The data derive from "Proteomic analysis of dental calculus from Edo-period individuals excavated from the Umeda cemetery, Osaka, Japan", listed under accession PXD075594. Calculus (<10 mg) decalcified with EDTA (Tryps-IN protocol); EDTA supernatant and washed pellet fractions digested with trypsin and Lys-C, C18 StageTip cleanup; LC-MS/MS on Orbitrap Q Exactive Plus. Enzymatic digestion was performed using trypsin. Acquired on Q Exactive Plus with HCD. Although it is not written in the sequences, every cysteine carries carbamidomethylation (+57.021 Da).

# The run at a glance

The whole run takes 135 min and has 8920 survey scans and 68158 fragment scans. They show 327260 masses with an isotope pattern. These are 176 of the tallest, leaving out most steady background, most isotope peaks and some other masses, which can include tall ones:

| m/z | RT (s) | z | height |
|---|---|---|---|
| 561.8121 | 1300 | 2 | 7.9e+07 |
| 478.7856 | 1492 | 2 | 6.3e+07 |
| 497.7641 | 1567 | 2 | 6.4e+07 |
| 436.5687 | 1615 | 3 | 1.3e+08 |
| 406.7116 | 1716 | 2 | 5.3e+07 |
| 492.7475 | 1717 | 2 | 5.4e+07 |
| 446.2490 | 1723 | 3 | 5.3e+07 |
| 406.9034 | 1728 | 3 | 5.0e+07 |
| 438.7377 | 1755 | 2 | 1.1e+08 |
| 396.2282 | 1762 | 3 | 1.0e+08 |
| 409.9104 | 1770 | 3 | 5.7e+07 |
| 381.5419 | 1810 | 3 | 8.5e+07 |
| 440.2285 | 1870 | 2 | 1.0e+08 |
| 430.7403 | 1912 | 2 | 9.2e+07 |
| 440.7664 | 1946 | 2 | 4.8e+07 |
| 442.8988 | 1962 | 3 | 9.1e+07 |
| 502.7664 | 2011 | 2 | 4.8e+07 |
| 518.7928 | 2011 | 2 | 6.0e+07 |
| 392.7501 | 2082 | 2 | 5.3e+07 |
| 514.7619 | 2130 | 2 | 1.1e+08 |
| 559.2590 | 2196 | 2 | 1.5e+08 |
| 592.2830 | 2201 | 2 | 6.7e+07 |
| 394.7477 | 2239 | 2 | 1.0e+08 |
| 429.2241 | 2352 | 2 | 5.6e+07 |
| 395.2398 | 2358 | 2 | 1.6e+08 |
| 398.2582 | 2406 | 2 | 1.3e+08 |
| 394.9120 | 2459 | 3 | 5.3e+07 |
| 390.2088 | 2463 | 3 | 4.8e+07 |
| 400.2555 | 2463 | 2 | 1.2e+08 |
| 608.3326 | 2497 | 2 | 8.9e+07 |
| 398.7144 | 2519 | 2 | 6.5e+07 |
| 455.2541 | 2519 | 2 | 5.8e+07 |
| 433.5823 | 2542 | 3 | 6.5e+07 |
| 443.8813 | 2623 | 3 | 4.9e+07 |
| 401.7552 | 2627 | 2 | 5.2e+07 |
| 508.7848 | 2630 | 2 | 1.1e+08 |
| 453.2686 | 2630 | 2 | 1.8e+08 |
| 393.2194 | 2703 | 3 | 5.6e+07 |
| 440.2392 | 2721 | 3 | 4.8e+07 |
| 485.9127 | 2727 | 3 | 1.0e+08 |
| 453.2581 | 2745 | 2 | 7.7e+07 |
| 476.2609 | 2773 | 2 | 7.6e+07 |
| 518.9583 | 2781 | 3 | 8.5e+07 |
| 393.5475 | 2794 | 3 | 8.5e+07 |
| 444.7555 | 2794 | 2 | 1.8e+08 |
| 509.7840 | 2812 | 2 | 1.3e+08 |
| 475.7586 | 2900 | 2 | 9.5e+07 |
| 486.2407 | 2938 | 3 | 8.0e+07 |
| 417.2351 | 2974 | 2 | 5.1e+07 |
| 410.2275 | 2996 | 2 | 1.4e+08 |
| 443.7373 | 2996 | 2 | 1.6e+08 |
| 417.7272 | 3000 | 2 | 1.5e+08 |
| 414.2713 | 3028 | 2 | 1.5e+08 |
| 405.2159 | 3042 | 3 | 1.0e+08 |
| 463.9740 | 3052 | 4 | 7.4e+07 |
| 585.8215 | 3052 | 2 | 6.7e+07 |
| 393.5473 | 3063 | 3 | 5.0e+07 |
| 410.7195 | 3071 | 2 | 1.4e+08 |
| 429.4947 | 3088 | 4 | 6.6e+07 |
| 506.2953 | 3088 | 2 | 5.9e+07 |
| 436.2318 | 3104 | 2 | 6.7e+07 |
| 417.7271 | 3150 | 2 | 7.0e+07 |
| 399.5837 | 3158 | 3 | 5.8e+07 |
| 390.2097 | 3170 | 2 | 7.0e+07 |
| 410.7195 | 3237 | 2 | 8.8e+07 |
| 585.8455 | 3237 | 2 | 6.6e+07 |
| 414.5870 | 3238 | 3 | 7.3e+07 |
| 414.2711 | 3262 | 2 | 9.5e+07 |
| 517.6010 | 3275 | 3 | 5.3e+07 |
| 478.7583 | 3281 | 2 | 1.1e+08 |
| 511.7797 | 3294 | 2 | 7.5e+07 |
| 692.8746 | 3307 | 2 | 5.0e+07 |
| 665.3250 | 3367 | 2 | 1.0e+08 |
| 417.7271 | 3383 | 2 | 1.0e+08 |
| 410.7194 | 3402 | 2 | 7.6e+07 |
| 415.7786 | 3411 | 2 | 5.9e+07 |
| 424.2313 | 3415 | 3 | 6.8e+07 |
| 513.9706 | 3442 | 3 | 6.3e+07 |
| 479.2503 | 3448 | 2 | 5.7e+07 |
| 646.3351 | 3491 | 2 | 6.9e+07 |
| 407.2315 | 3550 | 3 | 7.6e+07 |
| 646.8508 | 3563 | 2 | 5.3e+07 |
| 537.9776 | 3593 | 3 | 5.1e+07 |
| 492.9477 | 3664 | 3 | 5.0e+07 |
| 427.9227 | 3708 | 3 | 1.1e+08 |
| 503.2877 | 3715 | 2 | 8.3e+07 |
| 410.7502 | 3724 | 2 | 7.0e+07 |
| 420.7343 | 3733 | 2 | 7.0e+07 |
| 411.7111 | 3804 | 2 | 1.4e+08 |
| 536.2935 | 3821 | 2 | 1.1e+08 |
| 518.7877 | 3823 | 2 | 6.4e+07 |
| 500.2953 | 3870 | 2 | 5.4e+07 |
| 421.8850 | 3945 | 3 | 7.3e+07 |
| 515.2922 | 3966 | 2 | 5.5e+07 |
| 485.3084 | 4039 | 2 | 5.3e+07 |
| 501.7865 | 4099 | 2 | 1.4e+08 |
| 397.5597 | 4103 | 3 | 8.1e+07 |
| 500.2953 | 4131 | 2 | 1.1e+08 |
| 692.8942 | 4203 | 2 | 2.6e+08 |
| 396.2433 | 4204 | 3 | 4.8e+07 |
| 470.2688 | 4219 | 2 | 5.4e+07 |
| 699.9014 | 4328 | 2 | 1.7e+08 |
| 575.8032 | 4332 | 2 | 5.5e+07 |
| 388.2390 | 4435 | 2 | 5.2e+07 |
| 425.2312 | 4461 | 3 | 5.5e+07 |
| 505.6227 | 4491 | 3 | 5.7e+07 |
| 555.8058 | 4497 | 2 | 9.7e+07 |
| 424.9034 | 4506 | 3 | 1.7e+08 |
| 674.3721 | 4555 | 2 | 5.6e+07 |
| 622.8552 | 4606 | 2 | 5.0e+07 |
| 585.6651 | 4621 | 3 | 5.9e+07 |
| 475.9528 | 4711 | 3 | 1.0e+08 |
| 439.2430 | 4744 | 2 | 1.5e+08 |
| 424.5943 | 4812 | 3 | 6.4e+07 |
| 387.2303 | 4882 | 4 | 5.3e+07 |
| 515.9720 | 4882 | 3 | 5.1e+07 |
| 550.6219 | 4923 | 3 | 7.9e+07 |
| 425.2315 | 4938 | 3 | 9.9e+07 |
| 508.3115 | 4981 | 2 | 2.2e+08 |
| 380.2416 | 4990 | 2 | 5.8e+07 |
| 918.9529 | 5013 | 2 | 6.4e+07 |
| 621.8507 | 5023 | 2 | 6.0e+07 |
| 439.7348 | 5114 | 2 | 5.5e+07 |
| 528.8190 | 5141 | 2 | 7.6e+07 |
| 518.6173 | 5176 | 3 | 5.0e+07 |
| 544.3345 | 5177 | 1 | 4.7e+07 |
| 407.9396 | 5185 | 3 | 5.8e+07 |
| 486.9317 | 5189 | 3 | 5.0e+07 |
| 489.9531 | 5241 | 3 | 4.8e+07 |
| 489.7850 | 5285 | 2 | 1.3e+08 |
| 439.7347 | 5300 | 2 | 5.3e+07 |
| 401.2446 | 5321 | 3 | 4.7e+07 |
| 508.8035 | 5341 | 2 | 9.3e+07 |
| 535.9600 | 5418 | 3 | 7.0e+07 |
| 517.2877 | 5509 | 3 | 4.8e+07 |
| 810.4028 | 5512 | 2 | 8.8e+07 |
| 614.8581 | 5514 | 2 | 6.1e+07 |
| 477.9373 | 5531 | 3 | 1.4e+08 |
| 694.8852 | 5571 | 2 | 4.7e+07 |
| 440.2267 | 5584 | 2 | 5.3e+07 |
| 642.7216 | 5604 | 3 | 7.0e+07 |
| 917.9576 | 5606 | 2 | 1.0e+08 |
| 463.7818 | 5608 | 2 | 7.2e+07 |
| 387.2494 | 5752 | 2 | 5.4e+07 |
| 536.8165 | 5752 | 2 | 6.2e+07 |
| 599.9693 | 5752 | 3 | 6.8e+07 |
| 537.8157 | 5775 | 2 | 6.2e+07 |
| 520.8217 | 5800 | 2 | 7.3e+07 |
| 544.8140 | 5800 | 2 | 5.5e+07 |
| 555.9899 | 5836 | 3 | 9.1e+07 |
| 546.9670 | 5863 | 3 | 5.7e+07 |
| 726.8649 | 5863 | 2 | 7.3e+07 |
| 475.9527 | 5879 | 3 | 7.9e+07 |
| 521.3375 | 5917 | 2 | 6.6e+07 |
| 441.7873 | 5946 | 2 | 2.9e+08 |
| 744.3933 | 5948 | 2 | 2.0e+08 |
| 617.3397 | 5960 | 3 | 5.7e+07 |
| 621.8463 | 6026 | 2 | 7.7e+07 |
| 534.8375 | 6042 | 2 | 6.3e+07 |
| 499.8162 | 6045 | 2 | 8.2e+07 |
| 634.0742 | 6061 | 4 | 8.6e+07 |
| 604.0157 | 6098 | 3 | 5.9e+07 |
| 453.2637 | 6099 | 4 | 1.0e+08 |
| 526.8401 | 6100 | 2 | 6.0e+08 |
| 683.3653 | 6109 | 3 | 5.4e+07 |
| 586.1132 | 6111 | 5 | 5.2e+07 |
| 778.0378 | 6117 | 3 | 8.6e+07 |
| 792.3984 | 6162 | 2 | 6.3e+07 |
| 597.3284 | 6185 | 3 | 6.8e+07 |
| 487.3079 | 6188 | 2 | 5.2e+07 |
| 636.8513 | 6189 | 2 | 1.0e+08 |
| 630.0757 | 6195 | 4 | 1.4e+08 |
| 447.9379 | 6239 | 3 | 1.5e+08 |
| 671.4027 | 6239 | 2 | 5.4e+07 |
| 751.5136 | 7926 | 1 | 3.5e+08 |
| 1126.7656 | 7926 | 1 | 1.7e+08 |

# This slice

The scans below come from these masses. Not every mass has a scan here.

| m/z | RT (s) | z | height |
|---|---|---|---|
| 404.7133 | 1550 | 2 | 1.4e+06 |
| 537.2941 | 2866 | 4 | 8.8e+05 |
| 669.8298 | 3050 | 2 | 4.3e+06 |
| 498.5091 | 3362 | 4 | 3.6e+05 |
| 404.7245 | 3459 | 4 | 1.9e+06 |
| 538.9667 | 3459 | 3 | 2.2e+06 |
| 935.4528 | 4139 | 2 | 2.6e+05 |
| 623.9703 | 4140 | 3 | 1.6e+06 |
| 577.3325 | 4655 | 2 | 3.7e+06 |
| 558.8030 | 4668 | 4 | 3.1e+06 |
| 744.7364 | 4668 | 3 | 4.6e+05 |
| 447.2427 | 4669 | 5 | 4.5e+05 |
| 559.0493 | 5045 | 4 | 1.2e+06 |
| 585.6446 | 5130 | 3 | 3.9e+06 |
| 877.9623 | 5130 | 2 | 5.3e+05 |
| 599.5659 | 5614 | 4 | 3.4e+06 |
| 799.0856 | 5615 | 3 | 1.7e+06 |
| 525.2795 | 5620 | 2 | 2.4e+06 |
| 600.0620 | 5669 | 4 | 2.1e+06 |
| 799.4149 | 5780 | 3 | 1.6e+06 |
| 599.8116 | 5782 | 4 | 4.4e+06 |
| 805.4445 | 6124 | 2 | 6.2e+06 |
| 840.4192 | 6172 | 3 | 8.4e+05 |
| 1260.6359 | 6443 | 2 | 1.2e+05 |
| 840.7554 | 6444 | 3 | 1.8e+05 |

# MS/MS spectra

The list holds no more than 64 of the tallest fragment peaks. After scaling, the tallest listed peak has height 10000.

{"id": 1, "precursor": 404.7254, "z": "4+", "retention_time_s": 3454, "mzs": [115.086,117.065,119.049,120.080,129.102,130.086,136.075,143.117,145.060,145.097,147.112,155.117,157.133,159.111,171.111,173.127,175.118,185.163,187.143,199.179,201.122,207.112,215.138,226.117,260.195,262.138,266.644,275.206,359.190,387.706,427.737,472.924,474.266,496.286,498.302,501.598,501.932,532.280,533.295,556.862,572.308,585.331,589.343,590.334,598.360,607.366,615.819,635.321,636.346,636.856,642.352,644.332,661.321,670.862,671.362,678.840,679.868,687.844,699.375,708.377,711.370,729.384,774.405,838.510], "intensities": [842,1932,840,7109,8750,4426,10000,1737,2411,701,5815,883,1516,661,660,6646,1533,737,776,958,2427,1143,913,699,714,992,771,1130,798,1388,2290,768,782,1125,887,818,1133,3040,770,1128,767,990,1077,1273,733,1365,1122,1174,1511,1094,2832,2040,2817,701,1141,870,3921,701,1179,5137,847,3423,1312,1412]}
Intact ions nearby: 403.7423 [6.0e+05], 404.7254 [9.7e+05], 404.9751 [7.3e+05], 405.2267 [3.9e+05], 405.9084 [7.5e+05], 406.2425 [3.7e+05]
Explained peaks: 147.112 y1, 262.138 y2, 359.190 y3, 427.737 y7++, 708.377 y12++, 129.102 y1-H2O, 130.086 y1-NH3, 699.375 y12-H2O++, 496.286 internal PRIE, 136.075 imm(Y)
Putative peptide: KAVLDAYPRIEPDK via the M+1 peak
Probability correct: 0.75

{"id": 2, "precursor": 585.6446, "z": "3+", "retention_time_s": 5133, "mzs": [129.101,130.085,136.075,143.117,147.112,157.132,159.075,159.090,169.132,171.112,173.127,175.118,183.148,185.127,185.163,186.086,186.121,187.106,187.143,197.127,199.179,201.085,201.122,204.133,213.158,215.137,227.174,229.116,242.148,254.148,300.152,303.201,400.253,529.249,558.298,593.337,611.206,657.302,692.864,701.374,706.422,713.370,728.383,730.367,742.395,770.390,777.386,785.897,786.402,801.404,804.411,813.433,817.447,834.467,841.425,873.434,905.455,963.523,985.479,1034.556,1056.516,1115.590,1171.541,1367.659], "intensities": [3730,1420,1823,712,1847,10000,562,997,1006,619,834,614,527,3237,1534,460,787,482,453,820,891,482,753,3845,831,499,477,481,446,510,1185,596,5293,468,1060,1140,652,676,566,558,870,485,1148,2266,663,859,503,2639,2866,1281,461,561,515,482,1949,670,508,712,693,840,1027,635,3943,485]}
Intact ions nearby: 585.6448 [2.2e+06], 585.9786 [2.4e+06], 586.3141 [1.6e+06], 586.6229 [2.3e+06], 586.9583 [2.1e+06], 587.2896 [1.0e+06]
Explained peaks: 147.112 y1, 204.133 y2, 303.201 y3, 400.253 y4, 730.367 y8, 801.404 y9, 692.864 y13++, 728.383 y14++, 785.897 y15++, 185.127 b2, 300.152 b3, 713.370 b6, 841.425 b7, 129.101 y1-H2O, 130.085 y1-NH3, 186.121 y2-H2O, 187.106 y2-NH3, 777.386 y15-NH3++, 157.132 a2, 813.433 a7, 159.075 internal GT, 169.132 internal PV-CO, 186.086 internal AGG, 197.127 internal PV, 201.122 internal ID-CO, 229.116 internal ID, 242.148 internal QL, 254.148 internal PVG, 529.249 internal DAWR, 159.090 imm(W), 786.402 y15++ 13C
Putative peptide: AIDAWRQLAGGTDPVGK
Probability correct: 0.99

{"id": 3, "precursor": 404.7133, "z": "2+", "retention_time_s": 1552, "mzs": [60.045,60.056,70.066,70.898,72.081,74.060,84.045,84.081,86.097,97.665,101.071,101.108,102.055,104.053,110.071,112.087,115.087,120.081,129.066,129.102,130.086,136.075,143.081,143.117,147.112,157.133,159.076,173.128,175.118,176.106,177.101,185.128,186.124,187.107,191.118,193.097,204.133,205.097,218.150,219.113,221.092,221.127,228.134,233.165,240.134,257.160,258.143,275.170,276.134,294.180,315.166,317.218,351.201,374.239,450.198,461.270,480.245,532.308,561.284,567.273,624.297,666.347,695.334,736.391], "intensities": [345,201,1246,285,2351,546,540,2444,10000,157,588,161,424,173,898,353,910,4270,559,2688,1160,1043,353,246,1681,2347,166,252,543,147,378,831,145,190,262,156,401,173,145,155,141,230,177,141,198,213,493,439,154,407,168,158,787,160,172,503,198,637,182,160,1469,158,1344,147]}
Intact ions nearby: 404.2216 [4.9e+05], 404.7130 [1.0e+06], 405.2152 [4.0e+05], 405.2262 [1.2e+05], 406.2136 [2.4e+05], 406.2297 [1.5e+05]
Explained peaks: no ion series assigned
Putative peptide: none found

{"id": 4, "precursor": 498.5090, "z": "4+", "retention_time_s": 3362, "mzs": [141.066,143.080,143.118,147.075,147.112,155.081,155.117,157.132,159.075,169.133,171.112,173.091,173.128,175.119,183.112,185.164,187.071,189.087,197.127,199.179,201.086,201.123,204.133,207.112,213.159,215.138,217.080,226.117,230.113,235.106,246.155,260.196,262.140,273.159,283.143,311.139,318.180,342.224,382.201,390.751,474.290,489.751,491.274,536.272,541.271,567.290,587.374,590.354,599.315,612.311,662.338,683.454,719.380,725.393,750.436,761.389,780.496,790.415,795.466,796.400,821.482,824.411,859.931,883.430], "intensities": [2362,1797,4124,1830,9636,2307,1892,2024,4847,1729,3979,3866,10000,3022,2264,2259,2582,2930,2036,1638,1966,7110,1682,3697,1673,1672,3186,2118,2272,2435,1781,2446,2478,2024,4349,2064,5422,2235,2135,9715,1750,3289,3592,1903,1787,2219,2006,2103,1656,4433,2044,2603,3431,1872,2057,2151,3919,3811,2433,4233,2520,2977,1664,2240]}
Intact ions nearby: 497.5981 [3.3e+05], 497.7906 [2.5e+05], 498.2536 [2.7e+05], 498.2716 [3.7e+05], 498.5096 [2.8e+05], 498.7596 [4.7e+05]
Explained peaks: 147.112 y1, 491.274 y4, 719.380 y6, 790.415 y7, 824.411 y14++, 859.931 y15++, 201.123 b2, 342.224 y3-H2O, 183.112 b2-H2O, 173.128 a2, 230.113 internal SAA, 318.180 internal FVA
Putative peptide: LSAAASHRCFVAEVMGRK via the M+1 peak
Probability correct: 0.90

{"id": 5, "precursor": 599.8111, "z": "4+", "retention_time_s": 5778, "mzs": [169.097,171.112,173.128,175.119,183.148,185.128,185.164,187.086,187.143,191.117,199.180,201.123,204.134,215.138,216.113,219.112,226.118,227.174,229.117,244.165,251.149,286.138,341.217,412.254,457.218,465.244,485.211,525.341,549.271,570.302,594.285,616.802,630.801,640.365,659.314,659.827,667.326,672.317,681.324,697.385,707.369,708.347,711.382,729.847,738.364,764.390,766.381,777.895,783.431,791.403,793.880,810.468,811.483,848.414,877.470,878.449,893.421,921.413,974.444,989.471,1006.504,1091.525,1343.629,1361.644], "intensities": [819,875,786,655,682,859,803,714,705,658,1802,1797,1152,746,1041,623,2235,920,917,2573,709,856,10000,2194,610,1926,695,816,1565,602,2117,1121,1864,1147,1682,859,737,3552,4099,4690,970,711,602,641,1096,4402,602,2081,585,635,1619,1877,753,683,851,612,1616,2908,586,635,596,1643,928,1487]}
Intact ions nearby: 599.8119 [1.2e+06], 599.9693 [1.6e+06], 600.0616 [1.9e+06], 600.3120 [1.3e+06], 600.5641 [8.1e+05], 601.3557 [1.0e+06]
Explained peaks: 244.165 y2, 341.217 y3, 171.112 y3++, 412.254 y4, 525.341 y5, 640.365 y6, 697.385 y7, 810.468 y8, 219.112 b2, 485.211 b4, 711.382 b6, 549.271 b9++, 630.801 b10++, 1361.644 b11, 681.324 b11++, 729.847 b12++, 793.880 b13++, 1343.629 b11-H2O, 672.317 b11-H2O++, 191.117 a2, 457.218 a4, 169.097 internal AP, 185.128 internal IA, 199.180 internal LL-CO, 201.123 internal LD-CO, 226.118 internal PQ, 227.174 internal LL, 229.117 internal LD, 251.149 internal HL, 286.138 internal IGD
Putative peptide: FAQ(deam)HLLDRDYTPQIGDIAPPK
Probability correct: 0.95

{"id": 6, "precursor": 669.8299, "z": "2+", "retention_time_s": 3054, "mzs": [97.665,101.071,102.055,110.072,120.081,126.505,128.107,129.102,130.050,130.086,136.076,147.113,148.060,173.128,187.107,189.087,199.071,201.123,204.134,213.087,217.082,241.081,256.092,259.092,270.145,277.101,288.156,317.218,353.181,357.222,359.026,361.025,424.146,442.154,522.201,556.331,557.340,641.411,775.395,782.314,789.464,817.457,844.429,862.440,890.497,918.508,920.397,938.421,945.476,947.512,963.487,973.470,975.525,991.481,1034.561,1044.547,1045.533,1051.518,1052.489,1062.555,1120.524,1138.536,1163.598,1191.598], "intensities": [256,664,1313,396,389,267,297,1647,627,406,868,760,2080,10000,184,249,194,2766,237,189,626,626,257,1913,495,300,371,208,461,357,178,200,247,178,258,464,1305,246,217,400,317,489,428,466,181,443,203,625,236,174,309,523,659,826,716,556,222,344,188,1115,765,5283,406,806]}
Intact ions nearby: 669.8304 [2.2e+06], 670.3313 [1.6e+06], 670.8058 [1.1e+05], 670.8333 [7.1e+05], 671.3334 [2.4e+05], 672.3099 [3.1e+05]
Explained peaks: 148.060 y1, 277.101 y2, 522.201 y5, 782.314 y7, 938.421 y8, 1138.536 y10, 201.123 b2, 288.156 b3, 557.340 b5, 817.457 b7, 918.508 b8, 975.525 b9, 1062.555 b10, 1191.598 b11, 130.050 y1-H2O, 259.092 y2-H2O, 1120.524 y10-H2O, 270.145 b3-H2O, 1044.547 b10-H2O, 1045.533 b10-NH3, 173.128 a2, 789.464 a7, 1034.561 a10, 1163.598 a11, 187.107 internal VS, 189.087 internal SE-CO, 199.071 internal SE-H2O, 217.082 internal SE, 357.222 internal SIR, 102.055 imm(E), 136.076 imm(Y)
Putative peptide: TVSIRPYTGSEE
Probability correct: 0.99

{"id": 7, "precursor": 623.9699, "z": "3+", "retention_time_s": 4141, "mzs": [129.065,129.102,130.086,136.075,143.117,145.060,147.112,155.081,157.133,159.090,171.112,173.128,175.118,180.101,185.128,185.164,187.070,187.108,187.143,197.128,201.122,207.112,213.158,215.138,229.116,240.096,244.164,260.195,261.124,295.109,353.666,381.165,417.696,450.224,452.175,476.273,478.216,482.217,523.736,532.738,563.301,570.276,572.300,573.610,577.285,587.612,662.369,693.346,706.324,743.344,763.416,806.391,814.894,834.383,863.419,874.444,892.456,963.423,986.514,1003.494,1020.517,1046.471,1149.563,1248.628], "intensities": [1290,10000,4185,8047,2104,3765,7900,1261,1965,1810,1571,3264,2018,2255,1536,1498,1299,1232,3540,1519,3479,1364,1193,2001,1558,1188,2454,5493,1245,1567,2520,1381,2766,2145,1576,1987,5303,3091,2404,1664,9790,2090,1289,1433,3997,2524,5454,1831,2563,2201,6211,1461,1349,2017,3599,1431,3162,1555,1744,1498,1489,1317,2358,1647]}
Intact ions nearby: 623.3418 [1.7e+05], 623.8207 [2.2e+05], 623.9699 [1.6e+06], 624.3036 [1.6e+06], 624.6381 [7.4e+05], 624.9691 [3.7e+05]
Explained peaks: 147.112 y1, 260.195 y2, 476.273 y4, 563.301 y5, 662.369 y6, 763.416 y7, 892.456 y8, 1020.517 y9, 1149.563 y10, 1248.628 y11, 693.346 y12++, 814.894 y14++, 863.419 y15++, 145.060 b2, 129.102 y1-H2O, 130.086 y1-NH3, 874.444 y8-H2O, 1003.494 y9-NH3, 381.165 internal GWH, 478.216 internal PGWH, 577.285 internal PGWHV, 706.324 internal PGWHVE, 159.090 imm(W)
Putative peptide: GSPGWHVEQETVSSELK
Probability correct: 0.99

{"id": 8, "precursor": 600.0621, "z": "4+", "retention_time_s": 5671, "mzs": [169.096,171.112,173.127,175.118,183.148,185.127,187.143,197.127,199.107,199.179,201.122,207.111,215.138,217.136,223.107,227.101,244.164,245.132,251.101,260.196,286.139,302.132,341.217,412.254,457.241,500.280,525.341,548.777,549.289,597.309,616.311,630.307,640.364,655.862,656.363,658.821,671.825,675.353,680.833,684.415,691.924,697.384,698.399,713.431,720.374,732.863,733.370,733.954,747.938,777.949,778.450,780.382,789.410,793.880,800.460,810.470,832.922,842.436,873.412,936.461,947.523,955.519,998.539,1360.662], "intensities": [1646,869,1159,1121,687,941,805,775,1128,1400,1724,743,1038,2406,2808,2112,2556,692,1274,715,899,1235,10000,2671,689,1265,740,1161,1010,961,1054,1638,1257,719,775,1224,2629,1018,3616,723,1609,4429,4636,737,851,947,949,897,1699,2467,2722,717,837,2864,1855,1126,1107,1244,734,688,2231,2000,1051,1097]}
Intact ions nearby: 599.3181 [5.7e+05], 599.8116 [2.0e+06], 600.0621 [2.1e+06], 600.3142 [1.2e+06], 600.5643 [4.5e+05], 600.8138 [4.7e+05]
Explained peaks: 244.164 y2, 341.217 y3, 171.112 y3++, 412.254 y4, 525.341 y5, 640.364 y6, 697.384 y7, 810.470 y8, 597.309 b5, 548.777 b9++, 630.307 b10++, 1360.662 b11, 680.833 b11++, 793.880 b13++, 671.825 b11-H2O++, 286.139 internal IGD
Putative peptide: FAQHLLDRDYTPQ(deam)IGDIAPPK via the M+1 peak
Probability correct: 0.90

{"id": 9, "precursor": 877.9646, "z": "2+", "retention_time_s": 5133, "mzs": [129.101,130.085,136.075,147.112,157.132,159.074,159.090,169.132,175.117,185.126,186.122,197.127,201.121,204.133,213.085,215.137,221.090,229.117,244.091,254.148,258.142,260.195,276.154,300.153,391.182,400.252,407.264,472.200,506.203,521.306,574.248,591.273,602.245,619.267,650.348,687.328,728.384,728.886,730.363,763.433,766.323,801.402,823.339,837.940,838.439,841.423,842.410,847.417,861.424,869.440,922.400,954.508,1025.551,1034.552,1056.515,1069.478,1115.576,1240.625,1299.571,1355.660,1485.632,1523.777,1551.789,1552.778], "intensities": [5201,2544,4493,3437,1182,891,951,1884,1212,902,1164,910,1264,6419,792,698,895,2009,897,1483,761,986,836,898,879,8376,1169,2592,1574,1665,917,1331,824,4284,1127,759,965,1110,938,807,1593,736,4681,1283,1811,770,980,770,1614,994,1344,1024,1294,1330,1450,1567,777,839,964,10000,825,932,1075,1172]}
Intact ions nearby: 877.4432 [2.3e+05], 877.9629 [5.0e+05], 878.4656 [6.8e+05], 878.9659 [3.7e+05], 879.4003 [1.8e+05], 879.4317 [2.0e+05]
Same neutral mass as scan 2, at another charge and at about the same time. Shared peaks include scan 2's b3, b7, y1, y2, y4, y8, y9 and y14++.
Explained peaks: 147.112 y1, 204.133 y2, 400.252 y4, 730.363 y8, 801.402 y9, 728.384 y14++, 185.126 b2, 300.153 b3, 841.423 b7, 954.508 b8, 1025.551 b9, 1240.625 b12, 1355.660 b13, 1551.789 b15, 129.101 y1-H2O, 130.085 y1-NH3, 186.122 y2-H2O, 1552.778 y15-H2O, 157.132 a2, 1523.777 a15, 869.440 p-NH3++, 254.148 internal PVG, 159.090 imm(W), 728.886 y14++ 13C
Putative peptide: AIDAWRQLAGGTDPVGK
Probability correct: 0.99

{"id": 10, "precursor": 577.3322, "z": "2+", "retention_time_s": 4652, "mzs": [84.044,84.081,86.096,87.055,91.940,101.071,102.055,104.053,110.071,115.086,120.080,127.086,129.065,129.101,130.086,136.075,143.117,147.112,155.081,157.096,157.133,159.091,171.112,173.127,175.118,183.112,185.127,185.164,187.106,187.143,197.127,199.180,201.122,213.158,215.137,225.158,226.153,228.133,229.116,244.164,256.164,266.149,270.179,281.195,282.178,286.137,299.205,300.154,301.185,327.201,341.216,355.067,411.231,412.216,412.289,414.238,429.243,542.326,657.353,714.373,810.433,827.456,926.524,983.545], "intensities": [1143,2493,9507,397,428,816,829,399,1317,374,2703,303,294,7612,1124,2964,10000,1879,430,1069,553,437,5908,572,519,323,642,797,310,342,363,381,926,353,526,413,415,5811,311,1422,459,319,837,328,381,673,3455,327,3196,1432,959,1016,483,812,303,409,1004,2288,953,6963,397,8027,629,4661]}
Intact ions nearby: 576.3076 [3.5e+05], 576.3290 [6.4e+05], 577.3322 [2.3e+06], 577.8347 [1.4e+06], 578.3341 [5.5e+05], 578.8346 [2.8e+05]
Explained peaks: 147.112 y1, 244.164 y2, 301.185 y3, 429.243 y4, 542.326 y5, 657.353 y6, 714.373 y7, 827.456 y8, 926.524 y9, 983.545 y10, 171.112 b2, 228.133 b3, 327.201 b4, 129.101 y1-H2O, 130.086 y1-NH3, 226.153 y2-H2O, 411.231 y4-H2O, 412.216 y4-NH3, 810.433 y8-NH3, 143.117 a2, 299.205 a4, 127.086 internal GP-CO, 155.081 internal GP, 157.096 internal VG, 185.164 internal VL-CO, 201.122 internal DL-CO, 213.158 internal VL, 229.116 internal DL, 256.164 internal VGV, 270.179 internal GVL, 286.137 internal LGD, 84.044 imm(Q-NH3), 84.081 imm(K-NH3), 86.096 imm(L/I), 101.071 imm(Q)
Putative peptide: AVGVLGDLQGPK
Probability correct: 0.99

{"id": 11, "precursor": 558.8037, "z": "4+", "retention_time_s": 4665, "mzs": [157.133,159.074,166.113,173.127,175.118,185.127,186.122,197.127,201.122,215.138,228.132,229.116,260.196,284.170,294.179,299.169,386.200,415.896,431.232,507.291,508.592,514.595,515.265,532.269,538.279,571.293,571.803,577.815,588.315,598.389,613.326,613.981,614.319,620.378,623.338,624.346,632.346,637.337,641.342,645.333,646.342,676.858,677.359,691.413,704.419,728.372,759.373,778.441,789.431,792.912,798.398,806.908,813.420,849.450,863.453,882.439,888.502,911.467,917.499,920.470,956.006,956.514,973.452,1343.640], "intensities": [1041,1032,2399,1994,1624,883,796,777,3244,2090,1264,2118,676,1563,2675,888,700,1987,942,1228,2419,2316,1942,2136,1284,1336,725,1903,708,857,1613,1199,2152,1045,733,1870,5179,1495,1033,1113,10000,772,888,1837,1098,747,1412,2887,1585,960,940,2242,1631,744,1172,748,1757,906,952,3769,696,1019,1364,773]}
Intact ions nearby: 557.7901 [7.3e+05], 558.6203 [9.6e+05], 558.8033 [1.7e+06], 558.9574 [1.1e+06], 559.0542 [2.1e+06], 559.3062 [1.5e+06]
Explained peaks: 294.179 y2, 197.127 y3++, 507.291 y4, 620.378 y5, 691.413 y6, 778.441 y7, 613.326 b5, 577.815 b10++, 646.342 b11++, 431.232 b11+++, 514.595 b13+++, 806.908 b14++, 538.279 b14+++, 863.453 b15++, 920.470 b16++, 613.981 b16+++, 637.337 b11-H2O++, 798.398 b14-NH3++, 911.467 b16-H2O++, 215.138 a2, 157.133 internal AL-CO, 159.074 internal SA, 185.127 internal AL, 201.122 internal DI-CO, 228.132 internal LN, 229.116 internal DI, 299.169 internal ALN, 386.200 internal SALN, 614.319 b16+++ 13C
Putative peptide: EIVRDIQRSGHYSALNVFK
Probability correct: 0.99

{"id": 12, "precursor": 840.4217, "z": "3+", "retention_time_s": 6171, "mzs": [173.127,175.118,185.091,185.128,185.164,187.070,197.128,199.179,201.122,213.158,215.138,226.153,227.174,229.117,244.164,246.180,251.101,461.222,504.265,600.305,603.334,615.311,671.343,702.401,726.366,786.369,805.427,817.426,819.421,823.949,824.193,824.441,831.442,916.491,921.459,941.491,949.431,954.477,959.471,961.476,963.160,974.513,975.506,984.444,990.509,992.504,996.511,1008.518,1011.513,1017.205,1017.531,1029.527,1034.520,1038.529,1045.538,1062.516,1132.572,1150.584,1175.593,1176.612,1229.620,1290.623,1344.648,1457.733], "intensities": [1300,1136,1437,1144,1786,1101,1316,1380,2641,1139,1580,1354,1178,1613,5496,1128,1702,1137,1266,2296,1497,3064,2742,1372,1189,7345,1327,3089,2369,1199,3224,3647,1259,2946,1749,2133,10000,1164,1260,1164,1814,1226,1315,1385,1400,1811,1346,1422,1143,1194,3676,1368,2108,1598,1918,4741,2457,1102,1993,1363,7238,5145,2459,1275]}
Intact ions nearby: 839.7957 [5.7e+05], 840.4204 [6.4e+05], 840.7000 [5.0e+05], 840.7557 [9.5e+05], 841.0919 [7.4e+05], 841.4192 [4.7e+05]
Explained peaks: 246.180 y2, 504.265 y4, 603.334 y5, 702.401 y6, 817.426 y7, 916.491 y8, 1045.538 y9, 1132.572 y10, 1229.620 y11, 615.311 y11++, 1344.648 y12, 1457.733 y13, 1038.529 y19++, 600.305 b6, 671.343 b7, 786.369 b8, 949.431 b9, 1062.516 b10, 1175.593 b11, 1290.623 b12, 1029.527 y19-H2O++, 1034.520 a10, 185.091 internal PS, 187.070 internal AD, 199.179 internal IL-CO, 201.122 internal LD-CO, 227.174 internal IL, 229.117 internal LD
Putative peptide: ARESGVADYILDPSEVDVVEEVK
Probability correct: 0.99

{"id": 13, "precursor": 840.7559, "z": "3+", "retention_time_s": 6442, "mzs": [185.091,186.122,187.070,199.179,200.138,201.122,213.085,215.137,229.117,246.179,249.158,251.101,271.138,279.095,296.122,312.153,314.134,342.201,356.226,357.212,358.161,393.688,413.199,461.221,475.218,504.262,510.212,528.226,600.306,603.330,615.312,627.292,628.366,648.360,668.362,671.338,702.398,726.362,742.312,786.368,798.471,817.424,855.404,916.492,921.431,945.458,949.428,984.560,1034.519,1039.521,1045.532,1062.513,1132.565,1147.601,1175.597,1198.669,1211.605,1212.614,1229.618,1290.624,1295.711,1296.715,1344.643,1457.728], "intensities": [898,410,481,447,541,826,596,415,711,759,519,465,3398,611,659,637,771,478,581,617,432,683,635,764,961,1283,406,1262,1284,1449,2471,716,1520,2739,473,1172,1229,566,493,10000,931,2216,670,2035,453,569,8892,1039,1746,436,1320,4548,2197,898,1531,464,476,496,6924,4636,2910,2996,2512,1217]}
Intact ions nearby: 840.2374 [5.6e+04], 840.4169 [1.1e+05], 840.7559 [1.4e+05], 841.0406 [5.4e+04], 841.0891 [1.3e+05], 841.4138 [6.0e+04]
Explained peaks: 246.179 y2, 504.262 y4, 603.330 y5, 702.398 y6, 817.424 y7, 916.492 y8, 1045.532 y9, 1132.565 y10, 1229.618 y11, 615.312 y11++, 1344.643 y12, 1457.728 y13, 600.306 b6, 671.338 b7, 786.368 b8, 393.688 b8++, 949.428 b9, 475.218 b9++, 1062.513 b10, 1175.597 b11, 1290.624 b12, 357.212 y3-H2O, 1211.605 y11-H2O, 921.431 a9, 1034.519 a10, 1147.601 a11, 185.091 internal PS, 187.070 internal AD, 201.122 internal LD-CO, 213.085 internal DP, 229.117 internal LD, 251.101 internal DY-CO, 279.095 internal DY, 296.122 internal PSE-H2O, 314.134 internal PSE, 342.201 internal ILD, 358.161 internal VEE, 413.199 internal LDPS, 528.226 internal PSEVD, 627.292 internal PSEVDV, 1212.614 y11-H2O 13C
Putative peptide: ARESGVADYILDPSEVDVVEEVK via the M+1 peak
Probability correct: 0.99

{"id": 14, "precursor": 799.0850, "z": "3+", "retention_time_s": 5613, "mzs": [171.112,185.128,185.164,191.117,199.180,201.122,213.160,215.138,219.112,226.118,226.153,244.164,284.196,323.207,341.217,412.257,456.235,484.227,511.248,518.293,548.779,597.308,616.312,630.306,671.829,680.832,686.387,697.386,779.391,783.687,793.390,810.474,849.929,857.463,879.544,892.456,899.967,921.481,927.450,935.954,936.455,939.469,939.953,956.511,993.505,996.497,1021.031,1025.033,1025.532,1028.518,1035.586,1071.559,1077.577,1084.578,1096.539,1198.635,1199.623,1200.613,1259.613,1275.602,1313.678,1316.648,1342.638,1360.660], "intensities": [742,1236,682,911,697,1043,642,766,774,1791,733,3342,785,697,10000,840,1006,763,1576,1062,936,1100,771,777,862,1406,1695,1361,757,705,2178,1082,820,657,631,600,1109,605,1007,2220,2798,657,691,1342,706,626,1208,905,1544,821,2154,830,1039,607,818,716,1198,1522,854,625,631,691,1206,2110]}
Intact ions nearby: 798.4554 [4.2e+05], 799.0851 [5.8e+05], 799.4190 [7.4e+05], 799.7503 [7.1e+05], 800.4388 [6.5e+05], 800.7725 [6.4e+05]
Relative to scan 5, the neutral mass is about 0.98 Da lighter. The peaks in common include scan 5's b2, y2, y3, y3++, y4, y7 and y8. Moved by the same mass, divided by the ion's charge: scan 5's b4 to 484.227, b9++ to 548.779, b10++ to 630.306, b11 to 1360.660, b11++ to 680.832.
Explained peaks: 244.164 y2, 341.217 y3, 171.112 y3++, 412.257 y4, 697.386 y7, 810.474 y8, 1035.586 y10, 518.293 y10++, 899.967 y16++, 956.511 y17++, 1025.033 y18++, 219.112 b2, 484.227 b4, 597.308 b5, 1096.539 b9, 548.779 b9++, 1259.613 b10, 630.306 b10++, 1360.660 b11, 680.832 b11++, 793.390 b13++, 849.929 b14++, 935.954 b16++, 226.153 y2-H2O, 323.207 y3-H2O, 1342.638 b11-H2O, 671.829 b11-H2O++, 927.450 b16-NH3++, 191.117 a2, 456.235 a4, 185.128 internal IA, 226.118 internal PQ, 511.248 internal PQIGD, 936.455 b16++ 13C, 1025.532 y18++ 13C
Putative peptide: FAQHLLDRDYTPQIGDIAPPK
Probability correct: 0.99

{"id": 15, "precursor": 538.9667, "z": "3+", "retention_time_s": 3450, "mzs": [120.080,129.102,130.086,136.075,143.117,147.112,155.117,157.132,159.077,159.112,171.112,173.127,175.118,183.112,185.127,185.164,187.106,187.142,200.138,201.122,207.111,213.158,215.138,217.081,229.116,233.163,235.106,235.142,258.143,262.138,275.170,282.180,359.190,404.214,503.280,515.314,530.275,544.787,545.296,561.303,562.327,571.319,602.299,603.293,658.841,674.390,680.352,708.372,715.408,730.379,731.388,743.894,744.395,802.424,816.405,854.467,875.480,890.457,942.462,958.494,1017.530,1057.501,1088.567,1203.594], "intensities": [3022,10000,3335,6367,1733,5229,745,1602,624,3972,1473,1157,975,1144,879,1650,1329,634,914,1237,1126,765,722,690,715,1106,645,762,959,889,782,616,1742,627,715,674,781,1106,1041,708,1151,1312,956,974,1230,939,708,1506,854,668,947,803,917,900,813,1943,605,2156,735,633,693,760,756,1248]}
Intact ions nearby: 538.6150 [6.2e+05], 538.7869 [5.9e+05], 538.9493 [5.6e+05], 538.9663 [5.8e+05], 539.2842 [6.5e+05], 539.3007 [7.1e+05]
Explained peaks: 147.112 y1, 262.138 y2, 359.190 y3, 854.467 y7, 1017.530 y8, 1088.567 y9, 544.787 y9++, 1203.594 y10, 602.299 y10++, 658.841 y11++, 708.372 y12++, 743.894 y13++, 200.138 b2, 129.102 y1-H2O, 130.086 y1-NH3, 183.112 b2-NH3, 282.180 b3-NH3, 744.395 b7-NH3, 136.075 imm(Y)
Putative peptide: KAVLDAYPRIEPDK
Probability correct: 0.99

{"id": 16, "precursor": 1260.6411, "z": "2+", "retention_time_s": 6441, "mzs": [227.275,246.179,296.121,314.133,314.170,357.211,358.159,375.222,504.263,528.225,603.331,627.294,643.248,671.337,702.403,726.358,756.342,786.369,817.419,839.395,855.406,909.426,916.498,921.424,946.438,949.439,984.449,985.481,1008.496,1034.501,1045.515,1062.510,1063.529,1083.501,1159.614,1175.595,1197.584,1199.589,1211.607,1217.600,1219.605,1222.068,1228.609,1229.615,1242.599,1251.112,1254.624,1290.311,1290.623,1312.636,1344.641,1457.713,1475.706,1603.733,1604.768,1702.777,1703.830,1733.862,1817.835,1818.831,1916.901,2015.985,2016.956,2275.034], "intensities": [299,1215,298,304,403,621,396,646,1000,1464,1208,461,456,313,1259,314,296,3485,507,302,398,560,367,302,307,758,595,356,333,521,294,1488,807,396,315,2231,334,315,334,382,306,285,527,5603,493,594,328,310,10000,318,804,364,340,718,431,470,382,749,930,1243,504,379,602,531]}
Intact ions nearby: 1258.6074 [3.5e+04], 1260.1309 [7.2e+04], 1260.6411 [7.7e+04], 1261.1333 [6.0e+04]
Explained peaks: 246.179 y2, 375.222 y3, 504.263 y4, 603.331 y5, 702.403 y6, 817.419 y7, 916.498 y8, 1045.515 y9, 1229.615 y11, 1344.641 y12, 1457.713 y13, 1733.862 y15, 671.337 b7, 786.369 b8, 949.439 b9, 1062.510 b10, 1175.595 b11, 1290.623 b12, 1603.733 b15, 1817.835 b17, 909.426 b17++, 1916.901 b18, 2015.985 b19, 1008.496 b19++, 357.211 y3-H2O, 1211.607 y11-H2O, 2275.034 y21-NH3, 1251.112 p-H2O++, 296.121 internal PSE-H2O, 314.133 internal PSE, 314.170 internal VDV, 358.159 internal VEE, 528.225 internal PSEVD, 627.294 internal PSEVDV, 1818.831 b17 13C
Putative peptide: ARESGVADYILDPSEVDVVEEVK via the M+1 peak
Probability correct: 0.90

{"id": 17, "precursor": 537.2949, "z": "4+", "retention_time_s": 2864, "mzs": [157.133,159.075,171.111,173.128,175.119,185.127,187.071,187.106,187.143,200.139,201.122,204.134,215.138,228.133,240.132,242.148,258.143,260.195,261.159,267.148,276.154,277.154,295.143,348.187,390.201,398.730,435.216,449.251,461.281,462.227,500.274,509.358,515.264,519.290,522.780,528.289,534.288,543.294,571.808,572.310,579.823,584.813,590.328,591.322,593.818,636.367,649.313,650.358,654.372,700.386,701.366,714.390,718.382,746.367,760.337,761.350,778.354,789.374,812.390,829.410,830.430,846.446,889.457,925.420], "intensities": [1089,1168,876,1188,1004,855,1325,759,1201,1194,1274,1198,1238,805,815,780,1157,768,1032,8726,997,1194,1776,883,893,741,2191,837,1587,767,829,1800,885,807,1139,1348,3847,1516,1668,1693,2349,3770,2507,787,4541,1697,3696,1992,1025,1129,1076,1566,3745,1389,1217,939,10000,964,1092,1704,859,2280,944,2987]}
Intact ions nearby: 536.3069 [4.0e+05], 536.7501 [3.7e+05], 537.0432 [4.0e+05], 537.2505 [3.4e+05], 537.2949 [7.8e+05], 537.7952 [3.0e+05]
Explained peaks: 461.281 y4, 590.328 y5, 718.382 y6, 240.132 y6+++, 846.446 y7, 398.730 b7++, 449.251 b8++, 543.294 b10++, 593.818 b11++, 650.358 b12++, 714.390 b13++, 572.310 y5-H2O, 701.366 y6-NH3, 829.410 y7-NH3, 534.288 b10-H2O++, 584.813 b11-H2O++
Putative peptide: RRPAAPFTTSTLQQEASRK via the M+1 peak
Probability correct: 0.90

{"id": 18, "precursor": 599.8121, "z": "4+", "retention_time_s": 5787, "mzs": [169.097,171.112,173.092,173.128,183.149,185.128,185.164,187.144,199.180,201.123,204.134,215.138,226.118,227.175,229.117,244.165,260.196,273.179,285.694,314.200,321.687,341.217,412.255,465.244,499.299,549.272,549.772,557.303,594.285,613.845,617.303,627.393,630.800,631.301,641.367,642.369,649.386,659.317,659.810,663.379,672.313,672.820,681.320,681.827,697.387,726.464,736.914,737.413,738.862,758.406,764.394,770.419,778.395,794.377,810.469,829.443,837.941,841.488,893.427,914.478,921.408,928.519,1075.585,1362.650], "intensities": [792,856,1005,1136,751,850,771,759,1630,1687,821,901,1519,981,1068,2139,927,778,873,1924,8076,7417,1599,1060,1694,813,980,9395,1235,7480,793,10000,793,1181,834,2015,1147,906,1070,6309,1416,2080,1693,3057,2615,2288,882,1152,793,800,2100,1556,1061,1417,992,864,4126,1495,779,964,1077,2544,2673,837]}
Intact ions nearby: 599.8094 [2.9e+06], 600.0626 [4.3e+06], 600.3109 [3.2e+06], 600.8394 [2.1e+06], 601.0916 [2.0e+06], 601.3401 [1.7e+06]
The same precursor as scan 5 and at about the same time. Shared peaks include that scan's b10++, b11++, y2, y3, y3++, y4, y7 and y8.
Explained peaks: 244.165 y2, 341.217 y3, 171.112 y3++, 412.255 y4, 697.387 y7, 810.469 y8, 549.272 b9++, 630.800 b10++, 681.320 b11++, 549.772 b9++ 13C, 631.301 b10++ 13C
Putative peptide: FAQ(deam)HLLDRDYTPQIGDIAPPK
Probability correct: 0.75

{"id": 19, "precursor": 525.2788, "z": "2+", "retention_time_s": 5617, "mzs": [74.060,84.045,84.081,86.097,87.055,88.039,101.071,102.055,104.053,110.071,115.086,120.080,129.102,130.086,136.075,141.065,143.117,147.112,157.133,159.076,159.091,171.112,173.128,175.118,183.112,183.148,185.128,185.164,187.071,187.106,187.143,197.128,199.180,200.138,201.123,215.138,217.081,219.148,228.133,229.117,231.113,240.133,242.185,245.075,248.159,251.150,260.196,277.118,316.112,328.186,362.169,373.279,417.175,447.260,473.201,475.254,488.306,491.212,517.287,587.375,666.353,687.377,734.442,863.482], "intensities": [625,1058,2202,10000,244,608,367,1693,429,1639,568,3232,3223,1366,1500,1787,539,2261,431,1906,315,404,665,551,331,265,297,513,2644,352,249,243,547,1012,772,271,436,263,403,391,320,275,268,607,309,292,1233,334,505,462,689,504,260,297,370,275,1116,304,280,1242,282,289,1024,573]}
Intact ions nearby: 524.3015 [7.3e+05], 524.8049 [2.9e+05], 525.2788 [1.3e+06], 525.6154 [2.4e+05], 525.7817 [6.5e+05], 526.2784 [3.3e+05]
Explained peaks: 147.112 y1, 260.196 y2, 373.279 y3, 488.306 y4, 587.375 y5, 734.442 y6, 863.482 y7, 187.071 b2, 316.112 b3, 129.102 y1-H2O, 130.086 y1-NH3, 242.185 y2-H2O, 159.076 a2, 201.123 internal DI-CO, 217.081 internal DE-CO, 229.117 internal DI, 245.075 internal DE, 277.118 internal EF, 328.186 internal VDI, 362.169 internal FVD, 475.254 internal FVDI, 491.212 internal DEFV, 84.045 imm(E-H2O), 84.081 imm(K-NH3), 86.097 imm(L/I), 88.039 imm(D), 102.055 imm(E), 120.080 imm(F)
Putative peptide: ADEFVDILK
Probability correct: 0.99

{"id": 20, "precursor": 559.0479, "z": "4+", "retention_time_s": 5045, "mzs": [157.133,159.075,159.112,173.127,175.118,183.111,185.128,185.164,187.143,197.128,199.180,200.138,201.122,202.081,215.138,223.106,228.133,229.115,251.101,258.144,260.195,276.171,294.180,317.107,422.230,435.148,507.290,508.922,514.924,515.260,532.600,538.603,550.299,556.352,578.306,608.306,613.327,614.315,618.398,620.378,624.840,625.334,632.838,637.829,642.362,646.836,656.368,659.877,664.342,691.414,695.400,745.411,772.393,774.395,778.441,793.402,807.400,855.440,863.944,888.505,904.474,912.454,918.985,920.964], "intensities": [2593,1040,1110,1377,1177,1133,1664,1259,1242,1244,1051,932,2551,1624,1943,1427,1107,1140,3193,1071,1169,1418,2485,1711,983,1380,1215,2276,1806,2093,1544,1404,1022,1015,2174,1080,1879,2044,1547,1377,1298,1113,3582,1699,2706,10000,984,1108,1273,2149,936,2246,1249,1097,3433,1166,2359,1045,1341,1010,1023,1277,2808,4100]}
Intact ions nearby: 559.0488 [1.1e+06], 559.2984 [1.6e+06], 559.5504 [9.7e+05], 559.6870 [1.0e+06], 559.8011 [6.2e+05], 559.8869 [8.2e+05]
Compared with scan 11, this peptide measures about 0.98 Da heavier. Shared peaks include scan 11's b5, y2, y3++, y4, y5, y6 and y7. Moved by the same mass, divided by the ion's charge: that scan's b10++ to 578.306, b11++ to 646.836, b13+++ to 514.924, b14++ to 807.400, b14+++ to 538.603.
Explained peaks: 294.180 y2, 197.128 y3++, 507.290 y4, 620.378 y5, 691.414 y6, 778.441 y7, 613.327 b5, 578.306 b10++, 646.836 b11++, 514.924 b13+++, 807.400 b14++, 538.603 b14+++, 863.944 b15++, 920.964 b16++, 614.315 b16+++, 276.171 y2-H2O, 637.829 b11-H2O++, 912.454 b16-NH3++, 215.138 a2, 157.133 internal AL-CO, 159.075 internal SA, 185.128 internal AL, 200.138 internal LN-CO, 201.122 internal DI-CO, 223.106 internal YS-CO, 228.133 internal LN, 229.115 internal DI, 251.101 internal YS, 515.260 b13+++ 13C
Putative peptide: EIVRDIQ(deam)RSGHYSALNVFK
Probability correct: 0.90

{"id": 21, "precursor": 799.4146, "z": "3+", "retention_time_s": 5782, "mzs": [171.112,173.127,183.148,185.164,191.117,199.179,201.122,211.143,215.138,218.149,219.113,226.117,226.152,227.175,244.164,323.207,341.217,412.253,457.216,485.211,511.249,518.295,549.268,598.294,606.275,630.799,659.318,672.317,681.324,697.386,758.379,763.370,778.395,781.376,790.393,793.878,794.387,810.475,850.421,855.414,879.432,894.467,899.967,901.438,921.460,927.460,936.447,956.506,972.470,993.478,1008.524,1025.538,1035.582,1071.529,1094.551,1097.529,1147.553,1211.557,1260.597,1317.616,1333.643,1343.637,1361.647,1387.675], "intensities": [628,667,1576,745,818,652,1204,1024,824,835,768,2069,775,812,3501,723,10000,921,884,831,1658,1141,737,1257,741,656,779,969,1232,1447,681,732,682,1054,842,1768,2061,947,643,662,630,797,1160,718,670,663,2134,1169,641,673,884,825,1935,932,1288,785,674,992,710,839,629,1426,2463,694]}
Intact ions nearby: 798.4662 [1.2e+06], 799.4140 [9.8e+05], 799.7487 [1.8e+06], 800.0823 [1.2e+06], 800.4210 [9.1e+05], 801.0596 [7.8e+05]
The same neutral mass as scan 5, at another charge and at about the same time. Recurring here: that scan's b11++, b13++, y2, y3, y3++, y4, y7 and y8.
Explained peaks: 244.164 y2, 341.217 y3, 171.112 y3++, 412.253 y4, 697.386 y7, 810.475 y8, 1035.582 y10, 518.295 y10++, 899.967 y16++, 956.506 y17++, 219.113 b2, 485.211 b4, 598.294 b5, 1097.529 b9, 549.268 b9++, 1260.597 b10, 630.799 b10++, 1361.647 b11, 681.324 b11++, 793.878 b13++, 850.421 b14++, 936.447 b16++, 226.152 y2-H2O, 323.207 y3-H2O, 1343.637 b11-H2O, 672.317 b11-H2O++, 191.117 a2, 457.216 a4, 1333.643 a11, 199.179 internal LL-CO, 226.117 internal PQ, 227.175 internal LL, 511.249 internal PQIGD, 794.387 b13++ 13C
Putative peptide: FAQ(deam)HLLDRDYTPQIGDIAPPK
Probability correct: 0.95

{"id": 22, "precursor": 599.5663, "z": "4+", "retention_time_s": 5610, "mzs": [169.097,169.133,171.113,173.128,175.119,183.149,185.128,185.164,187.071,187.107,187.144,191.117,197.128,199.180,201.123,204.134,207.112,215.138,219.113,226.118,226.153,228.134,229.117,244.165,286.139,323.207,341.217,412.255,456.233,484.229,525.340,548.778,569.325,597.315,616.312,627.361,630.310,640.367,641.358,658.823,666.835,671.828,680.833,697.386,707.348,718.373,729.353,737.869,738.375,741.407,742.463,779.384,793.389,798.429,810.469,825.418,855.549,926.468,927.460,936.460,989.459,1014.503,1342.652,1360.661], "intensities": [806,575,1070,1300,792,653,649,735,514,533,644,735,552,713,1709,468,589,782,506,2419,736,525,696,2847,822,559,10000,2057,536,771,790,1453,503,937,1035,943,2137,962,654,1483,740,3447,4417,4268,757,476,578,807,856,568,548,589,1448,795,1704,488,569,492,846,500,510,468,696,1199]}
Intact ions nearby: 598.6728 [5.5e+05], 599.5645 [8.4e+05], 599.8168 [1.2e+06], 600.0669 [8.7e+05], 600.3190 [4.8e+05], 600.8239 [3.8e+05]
Same neutral mass as scan 14, at another charge and at about the same time. The peaks in common include that scan's b11++, b13++, y2, y3, y3++, y4, y7 and y8.
Explained peaks: 244.165 y2, 341.217 y3, 171.113 y3++, 412.255 y4, 525.340 y5, 640.367 y6, 697.386 y7, 810.469 y8, 219.113 b2, 484.229 b4, 597.315 b5, 825.418 b7, 548.778 b9++, 630.310 b10++, 1360.661 b11, 680.833 b11++, 729.353 b12++, 793.389 b13++, 226.153 y2-H2O, 323.207 y3-H2O, 1342.652 b11-H2O, 671.828 b11-H2O++, 191.117 a2, 456.233 a4, 169.097 internal AP, 185.128 internal IA, 201.123 internal LD-CO, 226.118 internal PQ, 229.117 internal LD, 286.139 internal IGD
Putative peptide: FAQHLLDRDYTPQIGDIAPPK
Probability correct: 0.99

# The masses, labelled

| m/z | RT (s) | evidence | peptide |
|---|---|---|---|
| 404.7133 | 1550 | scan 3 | unassigned |
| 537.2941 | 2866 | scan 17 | RRPAAPFTTSTLQQEASRK via the M+1 peak |
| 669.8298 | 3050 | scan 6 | TVSIRPYTGSEE |
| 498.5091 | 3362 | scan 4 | LSAAASHRCFVAEVMGRK via the M+1 peak |
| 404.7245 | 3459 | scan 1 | KAVLDAYPRIEPDK via the M+1 peak (uncertain) |
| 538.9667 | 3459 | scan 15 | KAVLDAYPRIEPDK |
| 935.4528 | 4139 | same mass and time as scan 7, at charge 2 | GSPGWHVEQETVSSELK |
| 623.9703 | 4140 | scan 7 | GSPGWHVEQETVSSELK |
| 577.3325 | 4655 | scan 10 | AVGVLGDLQGPK |
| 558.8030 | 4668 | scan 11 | EIVRDIQRSGHYSALNVFK |
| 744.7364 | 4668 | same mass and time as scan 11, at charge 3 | EIVRDIQRSGHYSALNVFK |
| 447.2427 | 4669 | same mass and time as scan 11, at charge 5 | EIVRDIQRSGHYSALNVFK |
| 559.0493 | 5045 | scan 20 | EIVRDIQ(deam)RSGHYSALNVFK |
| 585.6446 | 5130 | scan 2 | AIDAWRQLAGGTDPVGK |
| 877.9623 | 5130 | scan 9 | AIDAWRQLAGGTDPVGK |
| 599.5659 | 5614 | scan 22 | FAQHLLDRDYTPQIGDIAPPK |
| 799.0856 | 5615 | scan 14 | FAQHLLDRDYTPQIGDIAPPK |
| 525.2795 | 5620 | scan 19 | ADEFVDILK |
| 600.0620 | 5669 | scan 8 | FAQHLLDRDYTPQ(deam)IGDIAPPK via the M+1 peak |
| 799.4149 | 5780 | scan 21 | FAQ(deam)HLLDRDYTPQIGDIAPPK |
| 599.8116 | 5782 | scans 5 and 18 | FAQ(deam)HLLDRDYTPQIGDIAPPK |
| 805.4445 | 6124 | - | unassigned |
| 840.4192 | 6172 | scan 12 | ARESGVADYILDPSEVDVVEEVK |
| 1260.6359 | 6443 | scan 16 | ARESGVADYILDPSEVDVVEEVK via the M+1 peak |
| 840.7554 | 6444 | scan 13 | ARESGVADYILDPSEVDVVEEVK via the M+1 peak |